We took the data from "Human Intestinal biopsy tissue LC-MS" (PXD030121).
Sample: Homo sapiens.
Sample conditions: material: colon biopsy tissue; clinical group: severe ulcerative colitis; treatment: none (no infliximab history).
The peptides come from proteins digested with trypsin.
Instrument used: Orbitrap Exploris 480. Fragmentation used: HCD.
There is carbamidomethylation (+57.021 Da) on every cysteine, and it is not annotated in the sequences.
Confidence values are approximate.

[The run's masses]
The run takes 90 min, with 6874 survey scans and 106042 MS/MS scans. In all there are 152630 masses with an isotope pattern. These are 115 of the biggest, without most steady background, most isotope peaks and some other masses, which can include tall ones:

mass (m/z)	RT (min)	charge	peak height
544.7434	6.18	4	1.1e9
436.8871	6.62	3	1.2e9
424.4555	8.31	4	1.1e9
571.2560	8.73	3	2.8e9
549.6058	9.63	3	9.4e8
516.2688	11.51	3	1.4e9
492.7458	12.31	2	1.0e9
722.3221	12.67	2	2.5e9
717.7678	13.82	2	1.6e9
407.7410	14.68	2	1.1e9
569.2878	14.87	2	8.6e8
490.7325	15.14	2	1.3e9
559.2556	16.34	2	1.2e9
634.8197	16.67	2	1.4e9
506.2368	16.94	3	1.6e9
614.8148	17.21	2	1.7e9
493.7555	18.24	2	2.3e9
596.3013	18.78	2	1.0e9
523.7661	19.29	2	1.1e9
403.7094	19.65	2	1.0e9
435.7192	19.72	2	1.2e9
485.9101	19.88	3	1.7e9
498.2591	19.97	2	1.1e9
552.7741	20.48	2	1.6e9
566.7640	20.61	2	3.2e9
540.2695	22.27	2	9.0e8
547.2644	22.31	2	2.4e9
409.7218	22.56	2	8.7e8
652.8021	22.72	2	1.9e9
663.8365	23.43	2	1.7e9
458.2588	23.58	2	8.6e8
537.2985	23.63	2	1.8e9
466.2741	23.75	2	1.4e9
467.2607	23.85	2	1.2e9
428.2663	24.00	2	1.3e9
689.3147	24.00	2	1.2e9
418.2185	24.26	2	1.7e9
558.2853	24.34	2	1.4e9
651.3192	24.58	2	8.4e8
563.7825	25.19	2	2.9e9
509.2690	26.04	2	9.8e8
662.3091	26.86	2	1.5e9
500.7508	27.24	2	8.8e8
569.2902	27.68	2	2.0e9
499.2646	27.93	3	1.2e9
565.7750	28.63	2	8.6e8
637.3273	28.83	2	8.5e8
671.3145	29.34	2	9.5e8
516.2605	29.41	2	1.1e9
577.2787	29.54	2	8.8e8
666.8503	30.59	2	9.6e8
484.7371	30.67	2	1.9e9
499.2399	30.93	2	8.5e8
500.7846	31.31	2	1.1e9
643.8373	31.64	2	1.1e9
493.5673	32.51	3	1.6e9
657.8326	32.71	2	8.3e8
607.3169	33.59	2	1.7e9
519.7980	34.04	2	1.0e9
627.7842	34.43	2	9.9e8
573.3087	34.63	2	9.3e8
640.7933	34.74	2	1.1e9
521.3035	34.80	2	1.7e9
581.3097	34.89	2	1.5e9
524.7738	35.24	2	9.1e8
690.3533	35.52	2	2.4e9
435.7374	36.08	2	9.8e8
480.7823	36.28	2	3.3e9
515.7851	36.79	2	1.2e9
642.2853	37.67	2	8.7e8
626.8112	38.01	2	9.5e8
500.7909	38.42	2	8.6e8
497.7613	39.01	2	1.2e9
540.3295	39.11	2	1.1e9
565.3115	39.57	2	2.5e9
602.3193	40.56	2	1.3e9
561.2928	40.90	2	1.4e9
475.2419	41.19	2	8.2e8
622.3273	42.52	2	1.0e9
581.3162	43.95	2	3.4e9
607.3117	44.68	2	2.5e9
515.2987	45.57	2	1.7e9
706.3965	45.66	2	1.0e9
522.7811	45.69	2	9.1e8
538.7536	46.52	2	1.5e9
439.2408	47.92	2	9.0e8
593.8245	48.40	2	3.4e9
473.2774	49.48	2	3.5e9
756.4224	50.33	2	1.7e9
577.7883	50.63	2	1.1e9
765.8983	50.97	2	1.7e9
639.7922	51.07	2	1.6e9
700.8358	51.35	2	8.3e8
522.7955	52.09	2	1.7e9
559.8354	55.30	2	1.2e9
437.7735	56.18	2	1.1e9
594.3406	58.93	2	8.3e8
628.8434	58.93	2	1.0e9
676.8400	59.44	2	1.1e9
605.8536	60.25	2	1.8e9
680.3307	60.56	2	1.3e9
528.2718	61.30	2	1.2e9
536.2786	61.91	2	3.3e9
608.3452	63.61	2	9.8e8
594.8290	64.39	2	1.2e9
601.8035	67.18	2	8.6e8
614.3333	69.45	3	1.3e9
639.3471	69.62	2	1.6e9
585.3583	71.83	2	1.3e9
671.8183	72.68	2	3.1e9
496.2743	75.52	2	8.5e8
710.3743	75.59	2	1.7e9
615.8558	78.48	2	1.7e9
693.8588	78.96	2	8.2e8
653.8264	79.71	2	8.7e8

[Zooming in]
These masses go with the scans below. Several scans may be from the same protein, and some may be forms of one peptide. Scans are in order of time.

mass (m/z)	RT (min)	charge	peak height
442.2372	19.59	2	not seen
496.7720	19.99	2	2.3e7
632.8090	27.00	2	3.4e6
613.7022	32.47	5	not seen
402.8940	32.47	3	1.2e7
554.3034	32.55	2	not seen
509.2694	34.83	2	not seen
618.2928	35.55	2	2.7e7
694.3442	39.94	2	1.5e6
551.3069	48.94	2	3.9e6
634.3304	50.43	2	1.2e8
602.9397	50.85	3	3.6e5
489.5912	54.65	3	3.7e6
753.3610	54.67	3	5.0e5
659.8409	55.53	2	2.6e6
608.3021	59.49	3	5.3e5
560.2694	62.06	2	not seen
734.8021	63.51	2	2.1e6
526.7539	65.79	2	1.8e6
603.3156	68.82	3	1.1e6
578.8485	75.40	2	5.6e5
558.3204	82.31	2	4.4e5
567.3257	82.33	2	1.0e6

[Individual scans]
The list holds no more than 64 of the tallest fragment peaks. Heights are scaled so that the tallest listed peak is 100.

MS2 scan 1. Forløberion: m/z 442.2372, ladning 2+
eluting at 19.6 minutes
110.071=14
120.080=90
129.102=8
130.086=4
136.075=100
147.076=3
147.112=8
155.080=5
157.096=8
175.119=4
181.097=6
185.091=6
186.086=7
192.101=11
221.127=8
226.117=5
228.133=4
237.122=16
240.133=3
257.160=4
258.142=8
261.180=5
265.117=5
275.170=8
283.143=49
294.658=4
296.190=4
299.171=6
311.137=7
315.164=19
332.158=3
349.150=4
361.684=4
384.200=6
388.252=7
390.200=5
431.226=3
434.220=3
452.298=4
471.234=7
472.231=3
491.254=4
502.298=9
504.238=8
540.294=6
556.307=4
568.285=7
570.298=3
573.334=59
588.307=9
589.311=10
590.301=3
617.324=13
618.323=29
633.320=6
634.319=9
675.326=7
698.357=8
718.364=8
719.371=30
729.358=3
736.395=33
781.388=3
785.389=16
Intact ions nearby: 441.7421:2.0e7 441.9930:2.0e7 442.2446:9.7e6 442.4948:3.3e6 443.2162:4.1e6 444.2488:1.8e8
Best hit: FYANLQK
Certainty: 0.99
Source protein: StAR-related lipid transfer protein 5 (STARD5, Q9NSY2)
Matched peaks: 120.080 [Imm-F] | 129.102 [y1-H2O] | 130.086 [y1-NH3] | 136.075 [Imm-Y] | 147.112 [y1] | 186.086 [AN internal] | 228.133 [NL internal] | 257.160 [y2-H2O] | 258.142 [y2-NH3] | 275.170 [y2] | 283.143 [a2] | 299.171 [ANL internal] | 311.137 [b2] | 349.150 [YAN internal] | 388.252 [y3] | 502.298 [y4] | 556.307 [y5-NH3] | 573.334 [y5] | 719.371 [y6-NH3] | 736.395 [y6]

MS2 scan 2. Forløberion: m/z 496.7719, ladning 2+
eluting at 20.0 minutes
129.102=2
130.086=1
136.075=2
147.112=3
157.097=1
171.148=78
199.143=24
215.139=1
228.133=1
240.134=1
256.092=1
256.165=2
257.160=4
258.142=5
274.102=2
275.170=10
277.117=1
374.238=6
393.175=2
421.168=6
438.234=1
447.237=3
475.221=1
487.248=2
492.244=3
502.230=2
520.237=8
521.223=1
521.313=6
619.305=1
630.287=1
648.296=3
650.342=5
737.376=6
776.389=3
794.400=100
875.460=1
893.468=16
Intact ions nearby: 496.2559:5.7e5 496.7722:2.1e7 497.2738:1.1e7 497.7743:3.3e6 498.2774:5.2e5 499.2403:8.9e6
Best hit: VVGSEFVQK
Certainty: 0.99
Source protein: 26S proteasome regulatory subunit 6B (PSMC4, P43686)
Matched peaks: 129.102 [y1-H2O] | 130.086 [y1-NH3] | 147.112 [y1] | 157.097 [VG internal] | 171.148 [a2] | 199.143 [b2] | 228.133 [VQ internal] | 256.092 [GSE-H2O internal] | 256.165 [b3] | 257.160 [y2-H2O] | 258.142 [y2-NH3] | 274.102 [GSE internal] | 275.170 [y2] | 277.117 [EF internal] | 374.238 [y3] | 421.168 [GSEF internal] | 438.234 [y8-H2O^2+] | 447.237 [y8^2+] | 619.305 [b6] | 650.342 [y5] | 737.376 [y6] | 776.389 [y7-H2O] | 794.400 [y7] | 875.460 [y8-H2O] | 893.468 [y8]

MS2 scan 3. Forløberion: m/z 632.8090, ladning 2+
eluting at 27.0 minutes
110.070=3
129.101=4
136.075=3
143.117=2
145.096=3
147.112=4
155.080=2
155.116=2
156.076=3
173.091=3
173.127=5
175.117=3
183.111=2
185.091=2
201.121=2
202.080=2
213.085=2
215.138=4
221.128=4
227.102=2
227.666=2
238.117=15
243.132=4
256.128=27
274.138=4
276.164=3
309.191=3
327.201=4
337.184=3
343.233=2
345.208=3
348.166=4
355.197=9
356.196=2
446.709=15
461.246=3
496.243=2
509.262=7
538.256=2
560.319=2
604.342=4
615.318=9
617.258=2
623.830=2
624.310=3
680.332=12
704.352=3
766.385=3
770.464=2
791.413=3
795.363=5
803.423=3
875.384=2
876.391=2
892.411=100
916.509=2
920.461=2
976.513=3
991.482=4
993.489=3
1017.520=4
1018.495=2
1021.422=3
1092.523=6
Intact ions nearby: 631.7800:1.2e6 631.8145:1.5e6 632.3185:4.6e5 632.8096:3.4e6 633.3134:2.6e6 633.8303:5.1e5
Best hit: ATTVPDFQETR
Certainty: 0.99
Source protein: Endophilin-B2 (SH3GLB2, Q9NR46)
Matched peaks: 145.096 [a2] | 155.080 [b2-H2O] | 173.091 [b2] | 173.127 [TV-CO internal] | 175.117 [y1] | 183.111 [TV-H2O internal] | 185.091 [PD-CO internal] | 201.121 [TV internal] | 213.085 [PD internal] | 256.128 [b3-H2O] | 274.138 [b3] | 276.164 [y2] | 355.197 [b4-H2O] | 446.709 [y7^2+] | 496.243 [y8^2+] | 538.256 [y9-NH3^2+] | 617.258 [PDFQE internal] | 680.332 [y5] | 795.363 [y6] | 875.384 [y7-NH3] | 892.411 [y7] | 991.482 [y8] | 1092.523 [y9]

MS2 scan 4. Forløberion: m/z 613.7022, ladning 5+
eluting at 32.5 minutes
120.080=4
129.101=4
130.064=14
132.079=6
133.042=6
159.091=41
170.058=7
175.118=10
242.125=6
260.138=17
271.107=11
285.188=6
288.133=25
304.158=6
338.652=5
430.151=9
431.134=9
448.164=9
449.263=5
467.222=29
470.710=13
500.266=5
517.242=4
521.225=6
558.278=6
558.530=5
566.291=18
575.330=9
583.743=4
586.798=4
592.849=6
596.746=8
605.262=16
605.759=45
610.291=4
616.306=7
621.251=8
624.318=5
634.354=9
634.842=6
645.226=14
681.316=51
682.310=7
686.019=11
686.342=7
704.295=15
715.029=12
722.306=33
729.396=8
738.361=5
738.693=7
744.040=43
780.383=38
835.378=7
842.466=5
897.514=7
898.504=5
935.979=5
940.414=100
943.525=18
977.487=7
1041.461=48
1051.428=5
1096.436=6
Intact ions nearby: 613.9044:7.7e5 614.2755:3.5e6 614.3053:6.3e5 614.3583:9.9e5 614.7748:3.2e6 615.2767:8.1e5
Best hit: RYEDGTISSNATHVEHPLCPPKPGFVR
Certainty: 0.90
Source protein: StAR-related lipid transfer protein 5 (STARD5, Q9NSY2)
Matched peaks: 120.080 [Imm-F] | 133.042 [Imm-C(cam)] | 175.118 [y1] | 449.263 [y8^2+] | 575.330 [y5] | 610.291 [p-NH3^5+] | 621.251 [b5] | 624.318 [y16^3+] | 634.354 [y11^2+] | 686.019 [y18^3+] | 704.295 [b6-H2O] | 715.029 [y19^3+] | 722.306 [b6] | 744.040 [y20^3+] | 835.378 [b7] | 897.514 [y8] | 935.979 [y16^2+]
Likely also present: WTCVDVYER, charge 2, m/z 614.28; its peaks: 288.133 [b2] | 304.158 [y2] | 448.164 [b3] | 467.222 [y3] | 566.291 [y4] | 681.316 [y5] | 780.383 [y6] | 940.414 [y7] | 1041.461 [y8]

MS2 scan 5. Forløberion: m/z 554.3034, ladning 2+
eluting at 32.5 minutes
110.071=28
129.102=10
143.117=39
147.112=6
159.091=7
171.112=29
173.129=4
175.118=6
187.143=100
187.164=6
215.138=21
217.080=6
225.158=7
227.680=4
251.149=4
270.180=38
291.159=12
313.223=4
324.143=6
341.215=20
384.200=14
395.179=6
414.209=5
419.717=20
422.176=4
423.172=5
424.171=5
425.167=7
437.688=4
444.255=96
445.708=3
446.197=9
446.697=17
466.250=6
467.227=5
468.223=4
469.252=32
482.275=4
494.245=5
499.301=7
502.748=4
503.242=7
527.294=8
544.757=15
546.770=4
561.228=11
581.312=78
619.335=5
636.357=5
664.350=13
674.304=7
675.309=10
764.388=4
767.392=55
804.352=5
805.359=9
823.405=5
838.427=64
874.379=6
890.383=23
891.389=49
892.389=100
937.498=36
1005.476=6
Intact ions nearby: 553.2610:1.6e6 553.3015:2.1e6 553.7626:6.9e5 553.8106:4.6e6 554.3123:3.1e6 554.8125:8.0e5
Best hit: GIVAWHPTAR
Certainty: 0.99
Source protein: Coronin-1C (CORO1C, Q9ULV4)
Matched peaks: 110.071 [Imm-H] | 143.117 [a2] | 159.091 [Imm-W] | 171.112 [b2] | 175.118 [y1] | 270.180 [b3] | 291.159 [y5^2+] | 313.223 [a4] | 324.143 [WH internal] | 341.215 [b4] | 384.200 [y6^2+] | 395.179 [AWH internal] | 419.717 [y7^2+] | 444.255 [y4] | 469.252 [y8^2+] | 494.245 [VAWH internal] | 499.301 [a5] | 527.294 [b5] | 581.312 [y5] | 636.357 [a6] | 664.350 [b6] | 767.392 [y6] | 838.427 [y7] | 937.498 [y8]

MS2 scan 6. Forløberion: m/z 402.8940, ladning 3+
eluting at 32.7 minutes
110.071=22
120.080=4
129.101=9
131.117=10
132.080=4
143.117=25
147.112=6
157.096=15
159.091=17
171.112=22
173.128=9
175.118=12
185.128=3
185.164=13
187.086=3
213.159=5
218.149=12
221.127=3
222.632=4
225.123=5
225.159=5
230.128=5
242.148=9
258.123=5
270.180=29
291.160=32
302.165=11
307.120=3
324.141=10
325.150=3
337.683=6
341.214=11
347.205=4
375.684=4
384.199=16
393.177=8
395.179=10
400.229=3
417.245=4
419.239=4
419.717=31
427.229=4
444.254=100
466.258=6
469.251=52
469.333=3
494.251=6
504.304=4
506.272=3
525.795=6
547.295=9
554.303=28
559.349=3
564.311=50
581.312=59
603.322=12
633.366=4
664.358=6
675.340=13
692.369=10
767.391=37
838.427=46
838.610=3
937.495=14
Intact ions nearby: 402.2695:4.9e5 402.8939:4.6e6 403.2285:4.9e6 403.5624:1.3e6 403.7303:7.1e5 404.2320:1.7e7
Compared with scan 5, the neutral mass is about 99.07 Da heavier. The peaks in common include scan 5's y5, y5^2+, y6, y6^2+, y7, y7^2+, y8 and y8^2+. Shifted by that mass: that scan's b2 to 270.180 (b3 here).
Best hit: VGIVAWHPTAR
Certainty: 0.99
Source protein: Coronin-1C (CORO1C, Q9ULV4)
Matched peaks: 110.071 [Imm-H] | 129.101 [a2] | 143.117 [GI-CO internal] | 157.096 [b2] | 159.091 [Imm-W] | 171.112 [GI internal] | 175.118 [y1] | 185.164 [IV-CO internal] | 213.159 [IV internal] | 222.632 [y4^2+] | 230.128 [AW-CO internal] | 258.123 [AW internal] | 270.180 [b3] | 291.160 [y5^2+] | 324.141 [WH internal] | 341.214 [GIVA internal] | 347.205 [y3] | 375.684 [y6-NH3^2+] | 384.199 [y6^2+] | 395.179 [AWH internal] | 419.717 [y7^2+] | 427.229 [y4-NH3] | 444.254 [y4] | 469.251 [y8^2+] | 494.251 [VAWH internal] | 525.795 [y9^2+] | 554.303 [y10^2+] | 581.312 [y5] | 767.391 [y6] | 838.427 [y7] | 937.495 [y8]

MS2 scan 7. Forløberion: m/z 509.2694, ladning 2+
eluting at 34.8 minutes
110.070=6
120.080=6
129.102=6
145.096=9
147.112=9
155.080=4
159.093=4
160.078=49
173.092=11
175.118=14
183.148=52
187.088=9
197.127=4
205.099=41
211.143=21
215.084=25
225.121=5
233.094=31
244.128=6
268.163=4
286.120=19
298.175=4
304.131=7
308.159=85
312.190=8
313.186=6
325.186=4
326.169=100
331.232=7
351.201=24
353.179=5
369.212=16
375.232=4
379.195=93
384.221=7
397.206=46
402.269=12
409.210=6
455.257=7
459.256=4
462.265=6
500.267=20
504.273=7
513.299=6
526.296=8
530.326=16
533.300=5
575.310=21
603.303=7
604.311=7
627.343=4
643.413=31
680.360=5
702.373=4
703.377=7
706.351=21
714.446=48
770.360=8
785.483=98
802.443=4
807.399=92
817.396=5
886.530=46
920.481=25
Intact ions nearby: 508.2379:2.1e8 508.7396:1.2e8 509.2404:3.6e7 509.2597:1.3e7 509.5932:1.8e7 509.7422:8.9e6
Best hit: PLTMAELSR
Certainty: 0.99
Source protein: Protein KTI12 homolog (KTI12, Q96EK9)
Matched peaks: 175.118 [y1] | 183.148 [a2] | 211.143 [b2] | 244.128 [y4-NH3^2+] | 286.120 [TMA-H2O internal] | 304.131 [TMA internal] | 312.190 [b3] | 375.232 [y3] | 500.267 [p-H2O^2+] | 504.273 [y4] | 575.310 [y5] | 706.351 [y6] | 807.399 [y7] | 920.481 [y8]

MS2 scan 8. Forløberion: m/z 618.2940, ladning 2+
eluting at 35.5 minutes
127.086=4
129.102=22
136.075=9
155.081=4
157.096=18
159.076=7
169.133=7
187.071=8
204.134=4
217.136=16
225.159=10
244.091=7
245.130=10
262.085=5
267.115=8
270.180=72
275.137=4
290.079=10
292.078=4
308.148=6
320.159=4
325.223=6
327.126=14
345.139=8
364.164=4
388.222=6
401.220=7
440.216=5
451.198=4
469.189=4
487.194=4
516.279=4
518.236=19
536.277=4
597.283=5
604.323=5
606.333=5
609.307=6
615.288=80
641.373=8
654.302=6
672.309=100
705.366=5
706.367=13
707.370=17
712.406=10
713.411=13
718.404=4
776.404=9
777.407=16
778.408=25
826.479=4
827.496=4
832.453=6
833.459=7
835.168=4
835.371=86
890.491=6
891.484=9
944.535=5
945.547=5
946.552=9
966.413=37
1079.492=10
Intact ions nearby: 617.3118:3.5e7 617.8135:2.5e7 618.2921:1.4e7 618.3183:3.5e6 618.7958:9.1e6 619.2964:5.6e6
Best hit: GVLMYGPPGCGK
Certainty: 0.99
Source protein: 26S proteasome regulatory subunit 6B (PSMC4, P43686)
Matched peaks: 127.086 [GP-CO internal] | 129.102 [a2] | 136.075 [Imm-Y] | 155.081 [GP internal] | 157.096 [b2] | 204.134 [y2] | 217.136 [LM-CO internal] | 245.130 [LM internal] | 270.180 [b3] | 308.148 [y6^2+] | 364.164 [y3] | 401.220 [b4] | 518.236 [y5] | 615.288 [y6] | 672.309 [y7] | 835.371 [y8] | 966.413 [y9] | 1079.492 [y10]

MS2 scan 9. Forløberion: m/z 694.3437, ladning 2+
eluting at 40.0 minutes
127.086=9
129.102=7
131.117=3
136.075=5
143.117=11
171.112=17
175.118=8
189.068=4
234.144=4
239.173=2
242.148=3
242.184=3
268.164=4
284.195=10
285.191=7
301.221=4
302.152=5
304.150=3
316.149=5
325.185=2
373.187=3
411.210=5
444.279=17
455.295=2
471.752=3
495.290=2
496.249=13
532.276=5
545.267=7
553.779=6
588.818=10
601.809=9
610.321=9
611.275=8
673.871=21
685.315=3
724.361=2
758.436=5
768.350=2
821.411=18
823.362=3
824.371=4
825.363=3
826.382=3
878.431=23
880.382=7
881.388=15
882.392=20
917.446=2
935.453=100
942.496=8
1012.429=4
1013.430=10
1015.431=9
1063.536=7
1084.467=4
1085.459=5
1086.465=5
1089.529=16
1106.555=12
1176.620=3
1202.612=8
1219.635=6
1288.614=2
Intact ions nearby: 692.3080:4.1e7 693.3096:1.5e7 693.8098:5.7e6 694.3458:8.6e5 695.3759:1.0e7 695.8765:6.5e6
Best hit: VDDGGWNTVPISK
Certainty: 0.65
Source protein: Eukaryotic translation initiation factor 4 gamma 1 (EIF4G1, Q04637), if the peptide is right
Matched peaks: 129.102 [y1-H2O] | 234.144 [y2] | 444.279 [y4] | 758.436 [y7] | 1288.614 [y12]

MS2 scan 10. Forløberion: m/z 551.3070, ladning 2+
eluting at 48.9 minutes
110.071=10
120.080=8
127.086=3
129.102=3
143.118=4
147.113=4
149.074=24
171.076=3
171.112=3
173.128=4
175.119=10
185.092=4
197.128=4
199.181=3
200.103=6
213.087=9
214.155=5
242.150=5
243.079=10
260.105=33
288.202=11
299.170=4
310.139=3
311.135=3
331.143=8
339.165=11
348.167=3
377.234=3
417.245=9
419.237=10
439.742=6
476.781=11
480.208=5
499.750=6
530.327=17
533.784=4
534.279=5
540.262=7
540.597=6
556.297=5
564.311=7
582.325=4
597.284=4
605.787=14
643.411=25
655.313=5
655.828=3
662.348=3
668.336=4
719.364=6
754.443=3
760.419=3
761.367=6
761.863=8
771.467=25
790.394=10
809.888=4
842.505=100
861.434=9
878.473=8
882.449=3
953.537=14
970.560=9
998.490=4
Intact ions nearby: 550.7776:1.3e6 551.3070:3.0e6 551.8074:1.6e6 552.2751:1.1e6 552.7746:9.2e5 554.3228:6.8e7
Best hit: MQAQLLELR
Certainty: 0.99
Source protein: GRIP1-associated protein 1 (GRIPAP1, Q4V328)
Matched peaks: 175.119 [y1] | 200.103 [QA internal] | 214.155 [QL-CO internal] | 242.150 [QL internal] | 243.079 [b2-NH3] | 260.105 [b2] | 288.202 [y2] | 331.143 [b3] | 377.234 [y6-H2O^2+] | 417.245 [y3] | 476.781 [y8-H2O^2+] | 530.327 [y4] | 643.411 [y5] | 668.336 [b6-NH3] | 754.443 [y6-NH3] | 771.467 [y6] | 842.505 [y7] | 953.537 [y8-NH3] | 970.560 [y8]

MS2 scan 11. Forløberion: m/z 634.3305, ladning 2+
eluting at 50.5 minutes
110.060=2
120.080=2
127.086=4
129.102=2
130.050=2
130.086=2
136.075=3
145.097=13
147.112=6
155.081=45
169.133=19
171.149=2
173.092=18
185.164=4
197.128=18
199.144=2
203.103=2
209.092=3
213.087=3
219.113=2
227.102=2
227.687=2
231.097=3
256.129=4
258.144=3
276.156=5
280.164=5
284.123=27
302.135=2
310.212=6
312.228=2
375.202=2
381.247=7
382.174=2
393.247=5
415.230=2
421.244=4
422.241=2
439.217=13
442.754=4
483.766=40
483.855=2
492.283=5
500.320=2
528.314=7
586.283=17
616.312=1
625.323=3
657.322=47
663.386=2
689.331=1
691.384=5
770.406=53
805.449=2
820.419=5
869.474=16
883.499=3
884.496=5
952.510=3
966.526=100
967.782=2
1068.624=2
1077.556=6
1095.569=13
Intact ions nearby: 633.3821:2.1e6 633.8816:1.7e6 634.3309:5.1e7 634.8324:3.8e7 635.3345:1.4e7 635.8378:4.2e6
Best hit: ATEPVIAFYEK
Certainty: 0.99
Source protein: Adenylate kinase isoenzyme 1 (AK1, P00568)
Matched peaks: 120.080 [Imm-F] | 129.102 [y1-H2O] | 130.086 [y1-NH3] | 136.075 [Imm-Y] | 145.097 [a2] | 147.112 [y1] | 155.081 [b2-H2O] | 169.133 [PV-CO internal] | 173.092 [b2] | 197.128 [PV internal] | 203.103 [TE-CO internal] | 209.092 [EP-H2O internal] | 213.087 [TE-H2O internal] | 219.113 [AF internal] | 227.102 [EP internal] | 231.097 [TE internal] | 258.144 [y2-H2O] | 276.156 [y2] | 284.123 [b3-H2O] | 302.135 [b3] | 310.212 [PVI internal] | 381.247 [PVIA internal] | 382.174 [AFY internal] | 439.217 [y3] | 483.766 [y8^2+] | 528.314 [PVIAF internal] | 586.283 [y4] | 625.323 [p-H2O^2+] | 657.322 [y5] | 691.384 [PVIAFY internal] | 770.406 [y6] | 869.474 [y7] | 966.526 [y8] | 1077.556 [y9-H2O] | 1095.569 [y9]

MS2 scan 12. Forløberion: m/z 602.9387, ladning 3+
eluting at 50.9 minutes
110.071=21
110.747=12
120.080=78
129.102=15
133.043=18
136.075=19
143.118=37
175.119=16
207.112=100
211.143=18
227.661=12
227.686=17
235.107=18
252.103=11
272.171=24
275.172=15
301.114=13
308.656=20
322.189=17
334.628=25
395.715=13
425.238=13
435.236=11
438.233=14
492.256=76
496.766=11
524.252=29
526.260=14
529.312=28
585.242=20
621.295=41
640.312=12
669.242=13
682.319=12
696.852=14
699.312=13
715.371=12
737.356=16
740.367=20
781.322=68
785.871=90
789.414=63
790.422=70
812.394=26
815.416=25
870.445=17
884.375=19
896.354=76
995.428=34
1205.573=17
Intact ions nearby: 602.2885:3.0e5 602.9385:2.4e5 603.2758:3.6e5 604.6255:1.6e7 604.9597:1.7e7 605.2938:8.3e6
Best hit: GIGMNEPLVDCEGYPR
Certainty: 0.99
Source protein: 26S proteasome non-ATPase regulatory subunit 9 (PSMD9, O00233)
Matched peaks: 133.043 [Imm-C(cam)] | 136.075 [Imm-Y] | 143.118 [a2] | 175.119 [y1] | 272.171 [y2] | 425.238 [PLVD internal] | 435.236 [y3] | 492.256 [y4] | 621.295 [y5] | 699.312 [b7] | 781.322 [y6] | 812.394 [b8] | 896.354 [y7] | 995.428 [y8] | 1205.573 [y10]

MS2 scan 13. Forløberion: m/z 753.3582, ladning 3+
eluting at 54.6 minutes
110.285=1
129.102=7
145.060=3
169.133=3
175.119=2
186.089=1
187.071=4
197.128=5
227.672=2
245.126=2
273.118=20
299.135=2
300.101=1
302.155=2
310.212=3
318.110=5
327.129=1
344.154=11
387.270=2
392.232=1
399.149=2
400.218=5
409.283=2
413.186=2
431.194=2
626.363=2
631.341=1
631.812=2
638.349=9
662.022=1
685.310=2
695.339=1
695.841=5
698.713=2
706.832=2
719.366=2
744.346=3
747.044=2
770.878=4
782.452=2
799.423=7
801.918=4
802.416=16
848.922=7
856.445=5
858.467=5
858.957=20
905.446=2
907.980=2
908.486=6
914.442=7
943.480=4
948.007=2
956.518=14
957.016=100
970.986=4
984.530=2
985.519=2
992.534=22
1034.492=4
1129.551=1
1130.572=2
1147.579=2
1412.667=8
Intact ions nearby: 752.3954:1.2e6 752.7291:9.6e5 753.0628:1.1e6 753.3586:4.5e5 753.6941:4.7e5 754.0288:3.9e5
Best hit: EGMLMGVKPGEDASGPAEDLVR
Certainty: 0.99
Source protein: Rab11 family-interacting protein 1 (RAB11FIP1, Q6WKZ4)
Matched peaks: 175.119 [y1] | 187.071 [b2] | 300.101 [b3-H2O] | 318.110 [b3] | 387.270 [y3] | 400.218 [y7^2+] | 413.186 [b4-H2O] | 431.194 [b4] | 631.341 [y5] | 706.832 [y14^2+] | 770.878 [y15^2+] | 799.423 [y7] | 848.922 [y17^2+] | 856.445 [y8] | 905.446 [y18-H2O^2+] | 914.442 [y18^2+] | 943.480 [b9] | 970.986 [y19^2+] | 1129.551 [b11] | 1412.667 [y14]

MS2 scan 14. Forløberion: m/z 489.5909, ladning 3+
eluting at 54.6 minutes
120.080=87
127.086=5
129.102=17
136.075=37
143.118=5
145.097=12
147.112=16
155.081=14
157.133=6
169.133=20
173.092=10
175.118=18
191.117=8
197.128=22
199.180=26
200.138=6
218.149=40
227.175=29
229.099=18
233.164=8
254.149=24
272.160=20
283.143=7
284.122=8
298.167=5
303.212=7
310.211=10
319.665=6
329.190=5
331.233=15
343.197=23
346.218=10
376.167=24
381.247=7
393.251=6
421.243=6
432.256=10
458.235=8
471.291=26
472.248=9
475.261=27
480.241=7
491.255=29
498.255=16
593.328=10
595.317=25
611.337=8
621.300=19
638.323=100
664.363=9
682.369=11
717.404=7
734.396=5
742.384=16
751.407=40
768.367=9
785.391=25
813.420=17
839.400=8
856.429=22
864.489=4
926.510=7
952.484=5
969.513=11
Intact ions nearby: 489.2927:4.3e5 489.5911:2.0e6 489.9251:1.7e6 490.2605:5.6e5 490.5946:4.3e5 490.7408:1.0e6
Against scan 11, this peptide measures about 199.10 Da heavier. Recurring here: that scan's b2. Moved by the same mass: that scan's y1 to 346.218 (y2 here), y2 to 475.261 (y3 here), y3 to 638.323 (y4 here), y4 to 785.391 (y5 here), y5 to 856.429 (y6 here).
Best hit: ATEPVIAFYEK[+43.0058]R
Certainty: 0.90
Source protein: Adenylate kinase isoenzyme 1 (AK1, P00568)
Matched peaks: 120.080 [Imm-F] | 136.075 [Imm-Y] | 145.097 [a2] | 155.081 [b2-H2O] | 169.133 [PV-CO internal] | 173.092 [b2] | 175.118 [y1] | 197.128 [PV internal] | 284.122 [b3-H2O] | 310.211 [PVI internal] | 319.665 [y4^2+] | 329.190 [y2-NH3] | 346.218 [y2] | 381.247 [PVIA internal] | 458.235 [y3-NH3] | 475.261 [y3] | 480.241 [b5-H2O] | 498.255 [b5] | 593.328 [b6-H2O] | 611.337 [b6] | 621.300 [y4-NH3] | 638.323 [y4] | 664.363 [b7-H2O] | 682.369 [b7] | 768.367 [y5-NH3] | 785.391 [y5] | 839.400 [y6-NH3] | 856.429 [y6] | 952.484 [y7-NH3] | 969.513 [y7]

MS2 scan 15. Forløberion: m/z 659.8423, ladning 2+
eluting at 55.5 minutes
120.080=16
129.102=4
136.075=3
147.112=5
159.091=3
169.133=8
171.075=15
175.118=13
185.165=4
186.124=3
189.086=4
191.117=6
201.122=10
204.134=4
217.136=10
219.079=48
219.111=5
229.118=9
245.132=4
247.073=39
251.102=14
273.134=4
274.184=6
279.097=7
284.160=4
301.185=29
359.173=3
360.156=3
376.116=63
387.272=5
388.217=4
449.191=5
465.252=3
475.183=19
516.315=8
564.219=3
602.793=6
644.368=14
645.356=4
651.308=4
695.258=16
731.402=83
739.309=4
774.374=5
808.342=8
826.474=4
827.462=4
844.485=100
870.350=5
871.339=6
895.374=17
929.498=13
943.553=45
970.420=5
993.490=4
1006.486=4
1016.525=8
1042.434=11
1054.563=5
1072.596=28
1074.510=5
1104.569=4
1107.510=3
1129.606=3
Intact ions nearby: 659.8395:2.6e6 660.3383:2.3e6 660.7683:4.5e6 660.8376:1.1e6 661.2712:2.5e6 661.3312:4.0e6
Best hit: DMEVLSQEIVR
Certainty: 0.90
Source protein: GRIP1-associated protein 1 (GRIPAP1, Q4V328)
Matched peaks: 175.118 [y1] | 201.122 [LS internal] | 219.079 [a2] | 229.118 [EV internal] | 247.073 [b2] | 274.184 [y2] | 360.156 [MEV internal] | 376.116 [b3] | 387.272 [y3] | 475.183 [b4] | 516.315 [y4] | 644.368 [y5] | 731.402 [y6] | 826.474 [y7-H2O] | 827.462 [y7-NH3] | 844.485 [y7] | 943.553 [y8] | 1072.596 [y9]

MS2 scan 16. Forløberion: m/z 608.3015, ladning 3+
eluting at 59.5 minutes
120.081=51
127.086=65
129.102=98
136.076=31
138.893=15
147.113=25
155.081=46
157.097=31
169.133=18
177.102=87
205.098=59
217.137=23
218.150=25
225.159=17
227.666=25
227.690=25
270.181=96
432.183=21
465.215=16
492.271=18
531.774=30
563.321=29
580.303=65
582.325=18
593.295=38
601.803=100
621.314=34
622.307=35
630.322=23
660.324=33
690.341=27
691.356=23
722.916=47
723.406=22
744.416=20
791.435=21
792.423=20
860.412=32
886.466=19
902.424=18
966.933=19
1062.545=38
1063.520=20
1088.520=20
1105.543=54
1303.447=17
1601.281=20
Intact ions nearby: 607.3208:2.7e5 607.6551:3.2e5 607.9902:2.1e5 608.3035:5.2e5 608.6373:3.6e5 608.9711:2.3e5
Compared with scan 8, the neutral mass is about 587.31 Da heavier. The peaks in common include scan 8's b2 and b3. Moved by the same mass, divided by the ion's charge: that scan's y2 to 791.435 (y7 here), y5 to 1105.543 (y10 here), y6^2+ to 601.803 (y11^2+ here).
Best hit: GVLMYGPPGCGK[+43.0058]TMLAK
Certainty: 0.70
Source protein: 26S proteasome regulatory subunit 6B (PSMC4, P43686), if the peptide is right
Matched peaks: 129.102 [a2] | 136.076 [Imm-Y] | 147.113 [y1] | 157.097 [b2] | 218.150 [y2] | 270.181 [b3] | 465.215 [LMYG internal] | 563.321 [y5] | 593.295 [y11-NH3^2+] | 601.803 [y11^2+] | 621.314 [b6] | 630.322 [y12^2+] | 791.435 [y7] | 1088.520 [y10-NH3] | 1105.543 [y10]

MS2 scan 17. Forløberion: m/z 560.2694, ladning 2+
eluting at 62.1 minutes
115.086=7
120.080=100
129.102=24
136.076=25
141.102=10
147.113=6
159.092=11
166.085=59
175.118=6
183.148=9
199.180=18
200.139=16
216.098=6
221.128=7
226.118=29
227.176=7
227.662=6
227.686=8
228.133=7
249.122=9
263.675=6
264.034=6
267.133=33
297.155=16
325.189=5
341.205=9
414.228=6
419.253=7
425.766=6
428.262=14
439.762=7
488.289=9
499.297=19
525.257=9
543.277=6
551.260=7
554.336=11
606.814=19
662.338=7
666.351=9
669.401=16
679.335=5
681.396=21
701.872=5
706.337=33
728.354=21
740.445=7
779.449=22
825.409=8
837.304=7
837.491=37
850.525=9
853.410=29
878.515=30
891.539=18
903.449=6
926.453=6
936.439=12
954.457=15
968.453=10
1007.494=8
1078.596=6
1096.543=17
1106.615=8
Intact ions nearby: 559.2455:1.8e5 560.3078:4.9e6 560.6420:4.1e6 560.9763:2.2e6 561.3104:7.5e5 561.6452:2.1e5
Best hit: KIGDEYFTF
Certainty: 0.99
Source protein: T-complex protein 1 subunit gamma (CCT3, P49368)
Matched peaks: 120.080 [Imm-F] | 136.076 [Imm-Y] | 166.085 [y1] | 249.122 [y2-H2O] | 267.133 [y2] | 414.228 [b4] | 525.257 [b5-H2O] | 543.277 [b5] | 551.260 [p-H2O^2+] | 706.337 [b6] | 825.409 [a7] | 853.410 [b7] | 936.439 [b8-H2O] | 954.457 [b8]

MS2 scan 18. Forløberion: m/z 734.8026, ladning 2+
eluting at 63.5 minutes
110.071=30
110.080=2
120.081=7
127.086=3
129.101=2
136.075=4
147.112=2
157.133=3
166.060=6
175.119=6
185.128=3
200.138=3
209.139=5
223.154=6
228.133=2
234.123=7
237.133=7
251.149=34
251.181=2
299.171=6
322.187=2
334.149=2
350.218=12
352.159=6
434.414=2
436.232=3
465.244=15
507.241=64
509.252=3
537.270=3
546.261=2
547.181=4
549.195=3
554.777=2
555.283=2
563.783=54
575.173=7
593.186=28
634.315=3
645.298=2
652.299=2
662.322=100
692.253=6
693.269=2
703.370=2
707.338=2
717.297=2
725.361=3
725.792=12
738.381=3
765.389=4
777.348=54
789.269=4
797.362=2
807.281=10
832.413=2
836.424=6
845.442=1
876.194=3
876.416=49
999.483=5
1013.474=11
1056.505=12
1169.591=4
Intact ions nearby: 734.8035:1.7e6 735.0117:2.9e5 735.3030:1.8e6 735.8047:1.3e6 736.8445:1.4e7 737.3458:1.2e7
Best hit: none found

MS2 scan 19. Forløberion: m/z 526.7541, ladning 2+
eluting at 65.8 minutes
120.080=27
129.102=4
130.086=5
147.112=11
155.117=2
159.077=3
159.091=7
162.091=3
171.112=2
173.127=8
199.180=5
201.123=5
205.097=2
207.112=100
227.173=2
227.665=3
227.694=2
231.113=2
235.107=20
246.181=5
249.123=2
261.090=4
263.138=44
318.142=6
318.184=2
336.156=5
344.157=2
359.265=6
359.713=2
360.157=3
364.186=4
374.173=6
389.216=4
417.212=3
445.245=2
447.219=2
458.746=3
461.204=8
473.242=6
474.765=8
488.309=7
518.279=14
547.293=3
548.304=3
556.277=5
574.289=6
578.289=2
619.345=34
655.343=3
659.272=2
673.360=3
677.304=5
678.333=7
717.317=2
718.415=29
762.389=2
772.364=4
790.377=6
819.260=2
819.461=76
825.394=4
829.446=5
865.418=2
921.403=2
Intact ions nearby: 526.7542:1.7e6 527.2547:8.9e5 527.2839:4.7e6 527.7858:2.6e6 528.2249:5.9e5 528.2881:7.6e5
Best hit: LGFEGGQTPF
Certainty: 0.99
Source protein: Large ribosomal subunit protein uL15m (MRPL15, Q9P015)
Matched peaks: 120.080 [Imm-F] | 171.112 [b2] | 263.138 [y2] | 318.184 [b3] | 364.186 [y3] | 447.219 [b4] | 717.317 [y7-H2O] | 772.364 [b8-H2O] | 790.377 [b8] | 921.403 [y9-H2O]

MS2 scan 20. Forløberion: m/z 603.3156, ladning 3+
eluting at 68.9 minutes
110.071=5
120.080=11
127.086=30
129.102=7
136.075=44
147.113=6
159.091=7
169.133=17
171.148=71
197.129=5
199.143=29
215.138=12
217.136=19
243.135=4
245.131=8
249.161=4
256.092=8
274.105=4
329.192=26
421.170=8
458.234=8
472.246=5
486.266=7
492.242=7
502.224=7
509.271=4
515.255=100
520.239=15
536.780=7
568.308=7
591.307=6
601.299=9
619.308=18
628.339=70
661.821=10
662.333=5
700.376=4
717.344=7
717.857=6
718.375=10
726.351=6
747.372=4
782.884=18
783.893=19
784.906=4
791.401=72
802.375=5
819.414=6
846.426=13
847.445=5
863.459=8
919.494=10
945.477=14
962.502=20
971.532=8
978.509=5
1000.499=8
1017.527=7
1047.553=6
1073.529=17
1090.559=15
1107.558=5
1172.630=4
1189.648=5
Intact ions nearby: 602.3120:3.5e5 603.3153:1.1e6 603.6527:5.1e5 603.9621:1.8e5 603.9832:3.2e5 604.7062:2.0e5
Compared with scan 2, the neutral mass is about 815.40 Da heavier. Recurring here: that scan's b2 and b6. Moved by the same mass: scan 2's y1 to 962.502 (y8 here), y2 to 1090.559 (y9 here).
Best hit: VVGSEFVQK[+43.0058]YLGEGPR
Certainty: 0.90
Source protein: 26S proteasome regulatory subunit 6B (PSMC4, P43686)
Matched peaks: 120.080 [Imm-F] | 136.075 [Imm-Y] | 171.148 [a2] | 199.143 [b2] | 256.092 [GSE-H2O internal] | 274.105 [GSE internal] | 329.192 [y3] | 421.170 [GSEF internal] | 458.234 [y4] | 509.271 [b9^2+] | 515.255 [y5] | 536.780 [y9-H2O^2+] | 601.299 [b6-H2O] | 619.308 [b6] | 628.339 [y6] | 718.375 [b7] | 791.401 [y7] | 846.426 [b8] | 945.477 [y8-NH3] | 962.502 [y8] | 1000.499 [b9-NH3] | 1017.527 [b9] | 1073.529 [y9-NH3] | 1090.559 [y9]

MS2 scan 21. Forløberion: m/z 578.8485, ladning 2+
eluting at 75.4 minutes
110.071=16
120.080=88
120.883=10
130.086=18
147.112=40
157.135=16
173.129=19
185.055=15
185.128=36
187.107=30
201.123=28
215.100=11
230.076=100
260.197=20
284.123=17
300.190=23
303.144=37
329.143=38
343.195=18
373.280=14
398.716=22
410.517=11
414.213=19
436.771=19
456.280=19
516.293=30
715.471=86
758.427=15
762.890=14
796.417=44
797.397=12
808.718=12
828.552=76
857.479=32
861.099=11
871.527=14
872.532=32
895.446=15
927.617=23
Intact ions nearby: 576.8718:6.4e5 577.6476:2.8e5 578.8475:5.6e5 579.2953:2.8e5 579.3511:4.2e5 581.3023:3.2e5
Best hit: DNVLTQIILK
Certainty: 0.99
Source protein: Kynurenine formamidase (AFMID, Q63HM1)
Matched peaks: 130.086 [y1-NH3] | 147.112 [y1] | 230.076 [b2] | 260.197 [y2] | 329.143 [b3] | 343.195 [LTQ internal] | 373.280 [y3] | 456.280 [LTQI internal] | 715.471 [y6] | 828.552 [y7] | 927.617 [y8]

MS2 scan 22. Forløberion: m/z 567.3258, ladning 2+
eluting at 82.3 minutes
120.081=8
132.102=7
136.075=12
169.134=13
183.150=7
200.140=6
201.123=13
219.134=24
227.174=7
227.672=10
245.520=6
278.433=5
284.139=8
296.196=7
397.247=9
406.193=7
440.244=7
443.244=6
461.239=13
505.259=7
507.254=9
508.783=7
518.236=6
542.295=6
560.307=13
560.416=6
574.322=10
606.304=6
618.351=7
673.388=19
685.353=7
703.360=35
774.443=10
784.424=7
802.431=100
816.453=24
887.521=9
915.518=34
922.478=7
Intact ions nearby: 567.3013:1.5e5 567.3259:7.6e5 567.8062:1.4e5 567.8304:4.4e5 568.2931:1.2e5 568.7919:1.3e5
Best hit: VPVTYLELLS
Certainty: 0.99
Source protein: Endophilin-B2 (SH3GLB2, Q9NR46)
Matched peaks: 136.075 [Imm-Y] | 169.134 [a2] | 201.123 [y2-H2O] | 219.134 [y2] | 227.174 [LL internal] | 296.196 [b3] | 397.247 [b4] | 443.244 [y4-H2O] | 461.239 [PVTY internal] | 542.295 [b5-H2O] | 560.307 [b5] | 574.322 [PVTYL internal] | 673.388 [b6] | 703.360 [PVTYLE internal] | 774.443 [a7] | 784.424 [b7-H2O] | 802.431 [b7] | 887.521 [a8] | 915.518 [b8]

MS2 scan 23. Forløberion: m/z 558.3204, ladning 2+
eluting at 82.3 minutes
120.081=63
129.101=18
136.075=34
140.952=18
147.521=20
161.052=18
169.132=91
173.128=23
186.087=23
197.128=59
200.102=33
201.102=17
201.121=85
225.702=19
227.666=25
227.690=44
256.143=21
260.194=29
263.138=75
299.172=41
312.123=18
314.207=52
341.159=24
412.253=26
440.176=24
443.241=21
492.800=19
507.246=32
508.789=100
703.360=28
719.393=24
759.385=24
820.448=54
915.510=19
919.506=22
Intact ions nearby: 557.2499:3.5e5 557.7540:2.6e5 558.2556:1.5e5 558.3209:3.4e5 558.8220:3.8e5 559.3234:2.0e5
Best hit: VPVTYLELLS[-18.0106]
Certainty: 0.85
Source protein: Endophilin-B2 (SH3GLB2, Q9NR46)
Matched peaks: 136.075 [Imm-Y] | 169.132 [a2] | 197.128 [b2] | 201.121 [y2] | 314.207 [y3] | 443.241 [y4] | 703.360 [PVTYLE internal] | 719.393 [y6] | 820.448 [y7] | 915.510 [b8] | 919.506 [y8]

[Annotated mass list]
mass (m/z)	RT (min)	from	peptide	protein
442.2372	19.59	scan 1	FYANLQK	STARD5
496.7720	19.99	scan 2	VVGSEFVQK	PSMC4
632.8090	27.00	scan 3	ATTVPDFQETR	SH3GLB2
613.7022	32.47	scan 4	RYEDGTISSNATHVEHPLCPPKPGFVR	STARD5
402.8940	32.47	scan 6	VGIVAWHPTAR	CORO1C
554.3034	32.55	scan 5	GIVAWHPTAR	CORO1C
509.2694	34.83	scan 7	PLTMAELSR	KTI12
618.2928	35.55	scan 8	GVLMYGPPGCGK	PSMC4
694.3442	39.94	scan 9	VDDGGWNTVPISK (uncertain)	EIF4G1, if the peptide is right
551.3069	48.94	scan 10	MQAQLLELR	GRIPAP1
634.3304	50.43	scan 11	ATEPVIAFYEK	AK1
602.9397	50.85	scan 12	GIGMNEPLVDCEGYPR	PSMD9
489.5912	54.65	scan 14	ATEPVIAFYEK[+43.0058]R	AK1
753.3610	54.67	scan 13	EGMLMGVKPGEDASGPAEDLVR	RAB11FIP1
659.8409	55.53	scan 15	DMEVLSQEIVR	GRIPAP1
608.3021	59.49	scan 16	GVLMYGPPGCGK[+43.0058]TMLAK (uncertain)	PSMC4, if the peptide is right
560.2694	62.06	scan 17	KIGDEYFTF	CCT3
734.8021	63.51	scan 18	unknown	-
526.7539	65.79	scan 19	LGFEGGQTPF	MRPL15
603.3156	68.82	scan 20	VVGSEFVQK[+43.0058]YLGEGPR	PSMC4
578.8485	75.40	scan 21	DNVLTQIILK	AFMID
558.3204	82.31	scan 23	VPVTYLELLS[-18.0106]	SH3GLB2
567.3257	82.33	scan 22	VPVTYLELLS	SH3GLB2

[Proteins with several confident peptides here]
- Scans 1 and 4: 2 peptides of StAR-related lipid transfer protein 5 (STARD5, Q9NSY2). These scans cover residues 124-150 and 200-206 of its 213 residues.
- Scans 2, 8 and 20: 3 peptides of 26S proteasome regulatory subunit 6B (PSMC4, P43686). These scans cover residues 201-212 and 230-245 of its 418 residues. Scan 16 may belong here too.
- Scans 3, 22 and 23: 2 peptides of Endophilin-B2 (SH3GLB2, Q9NR46). These scans cover residues 186-196 and 386-395 of its 395 residues.
- Scans 5 and 6: 2 peptides of Coronin-1C (CORO1C, Q9ULV4). These scans cover residues 133-143 of its 474 residues.
- Scans 10 and 15: 2 peptides of GRIP1-associated protein 1 (GRIPAP1, Q4V328). These scans cover residues 13-21 and 812-822 of its 841 residues.
- Scans 11 and 14: 2 peptides of Adenylate kinase isoenzyme 1 (AK1, P00568). These scans cover residues 156-167 of its 194 residues.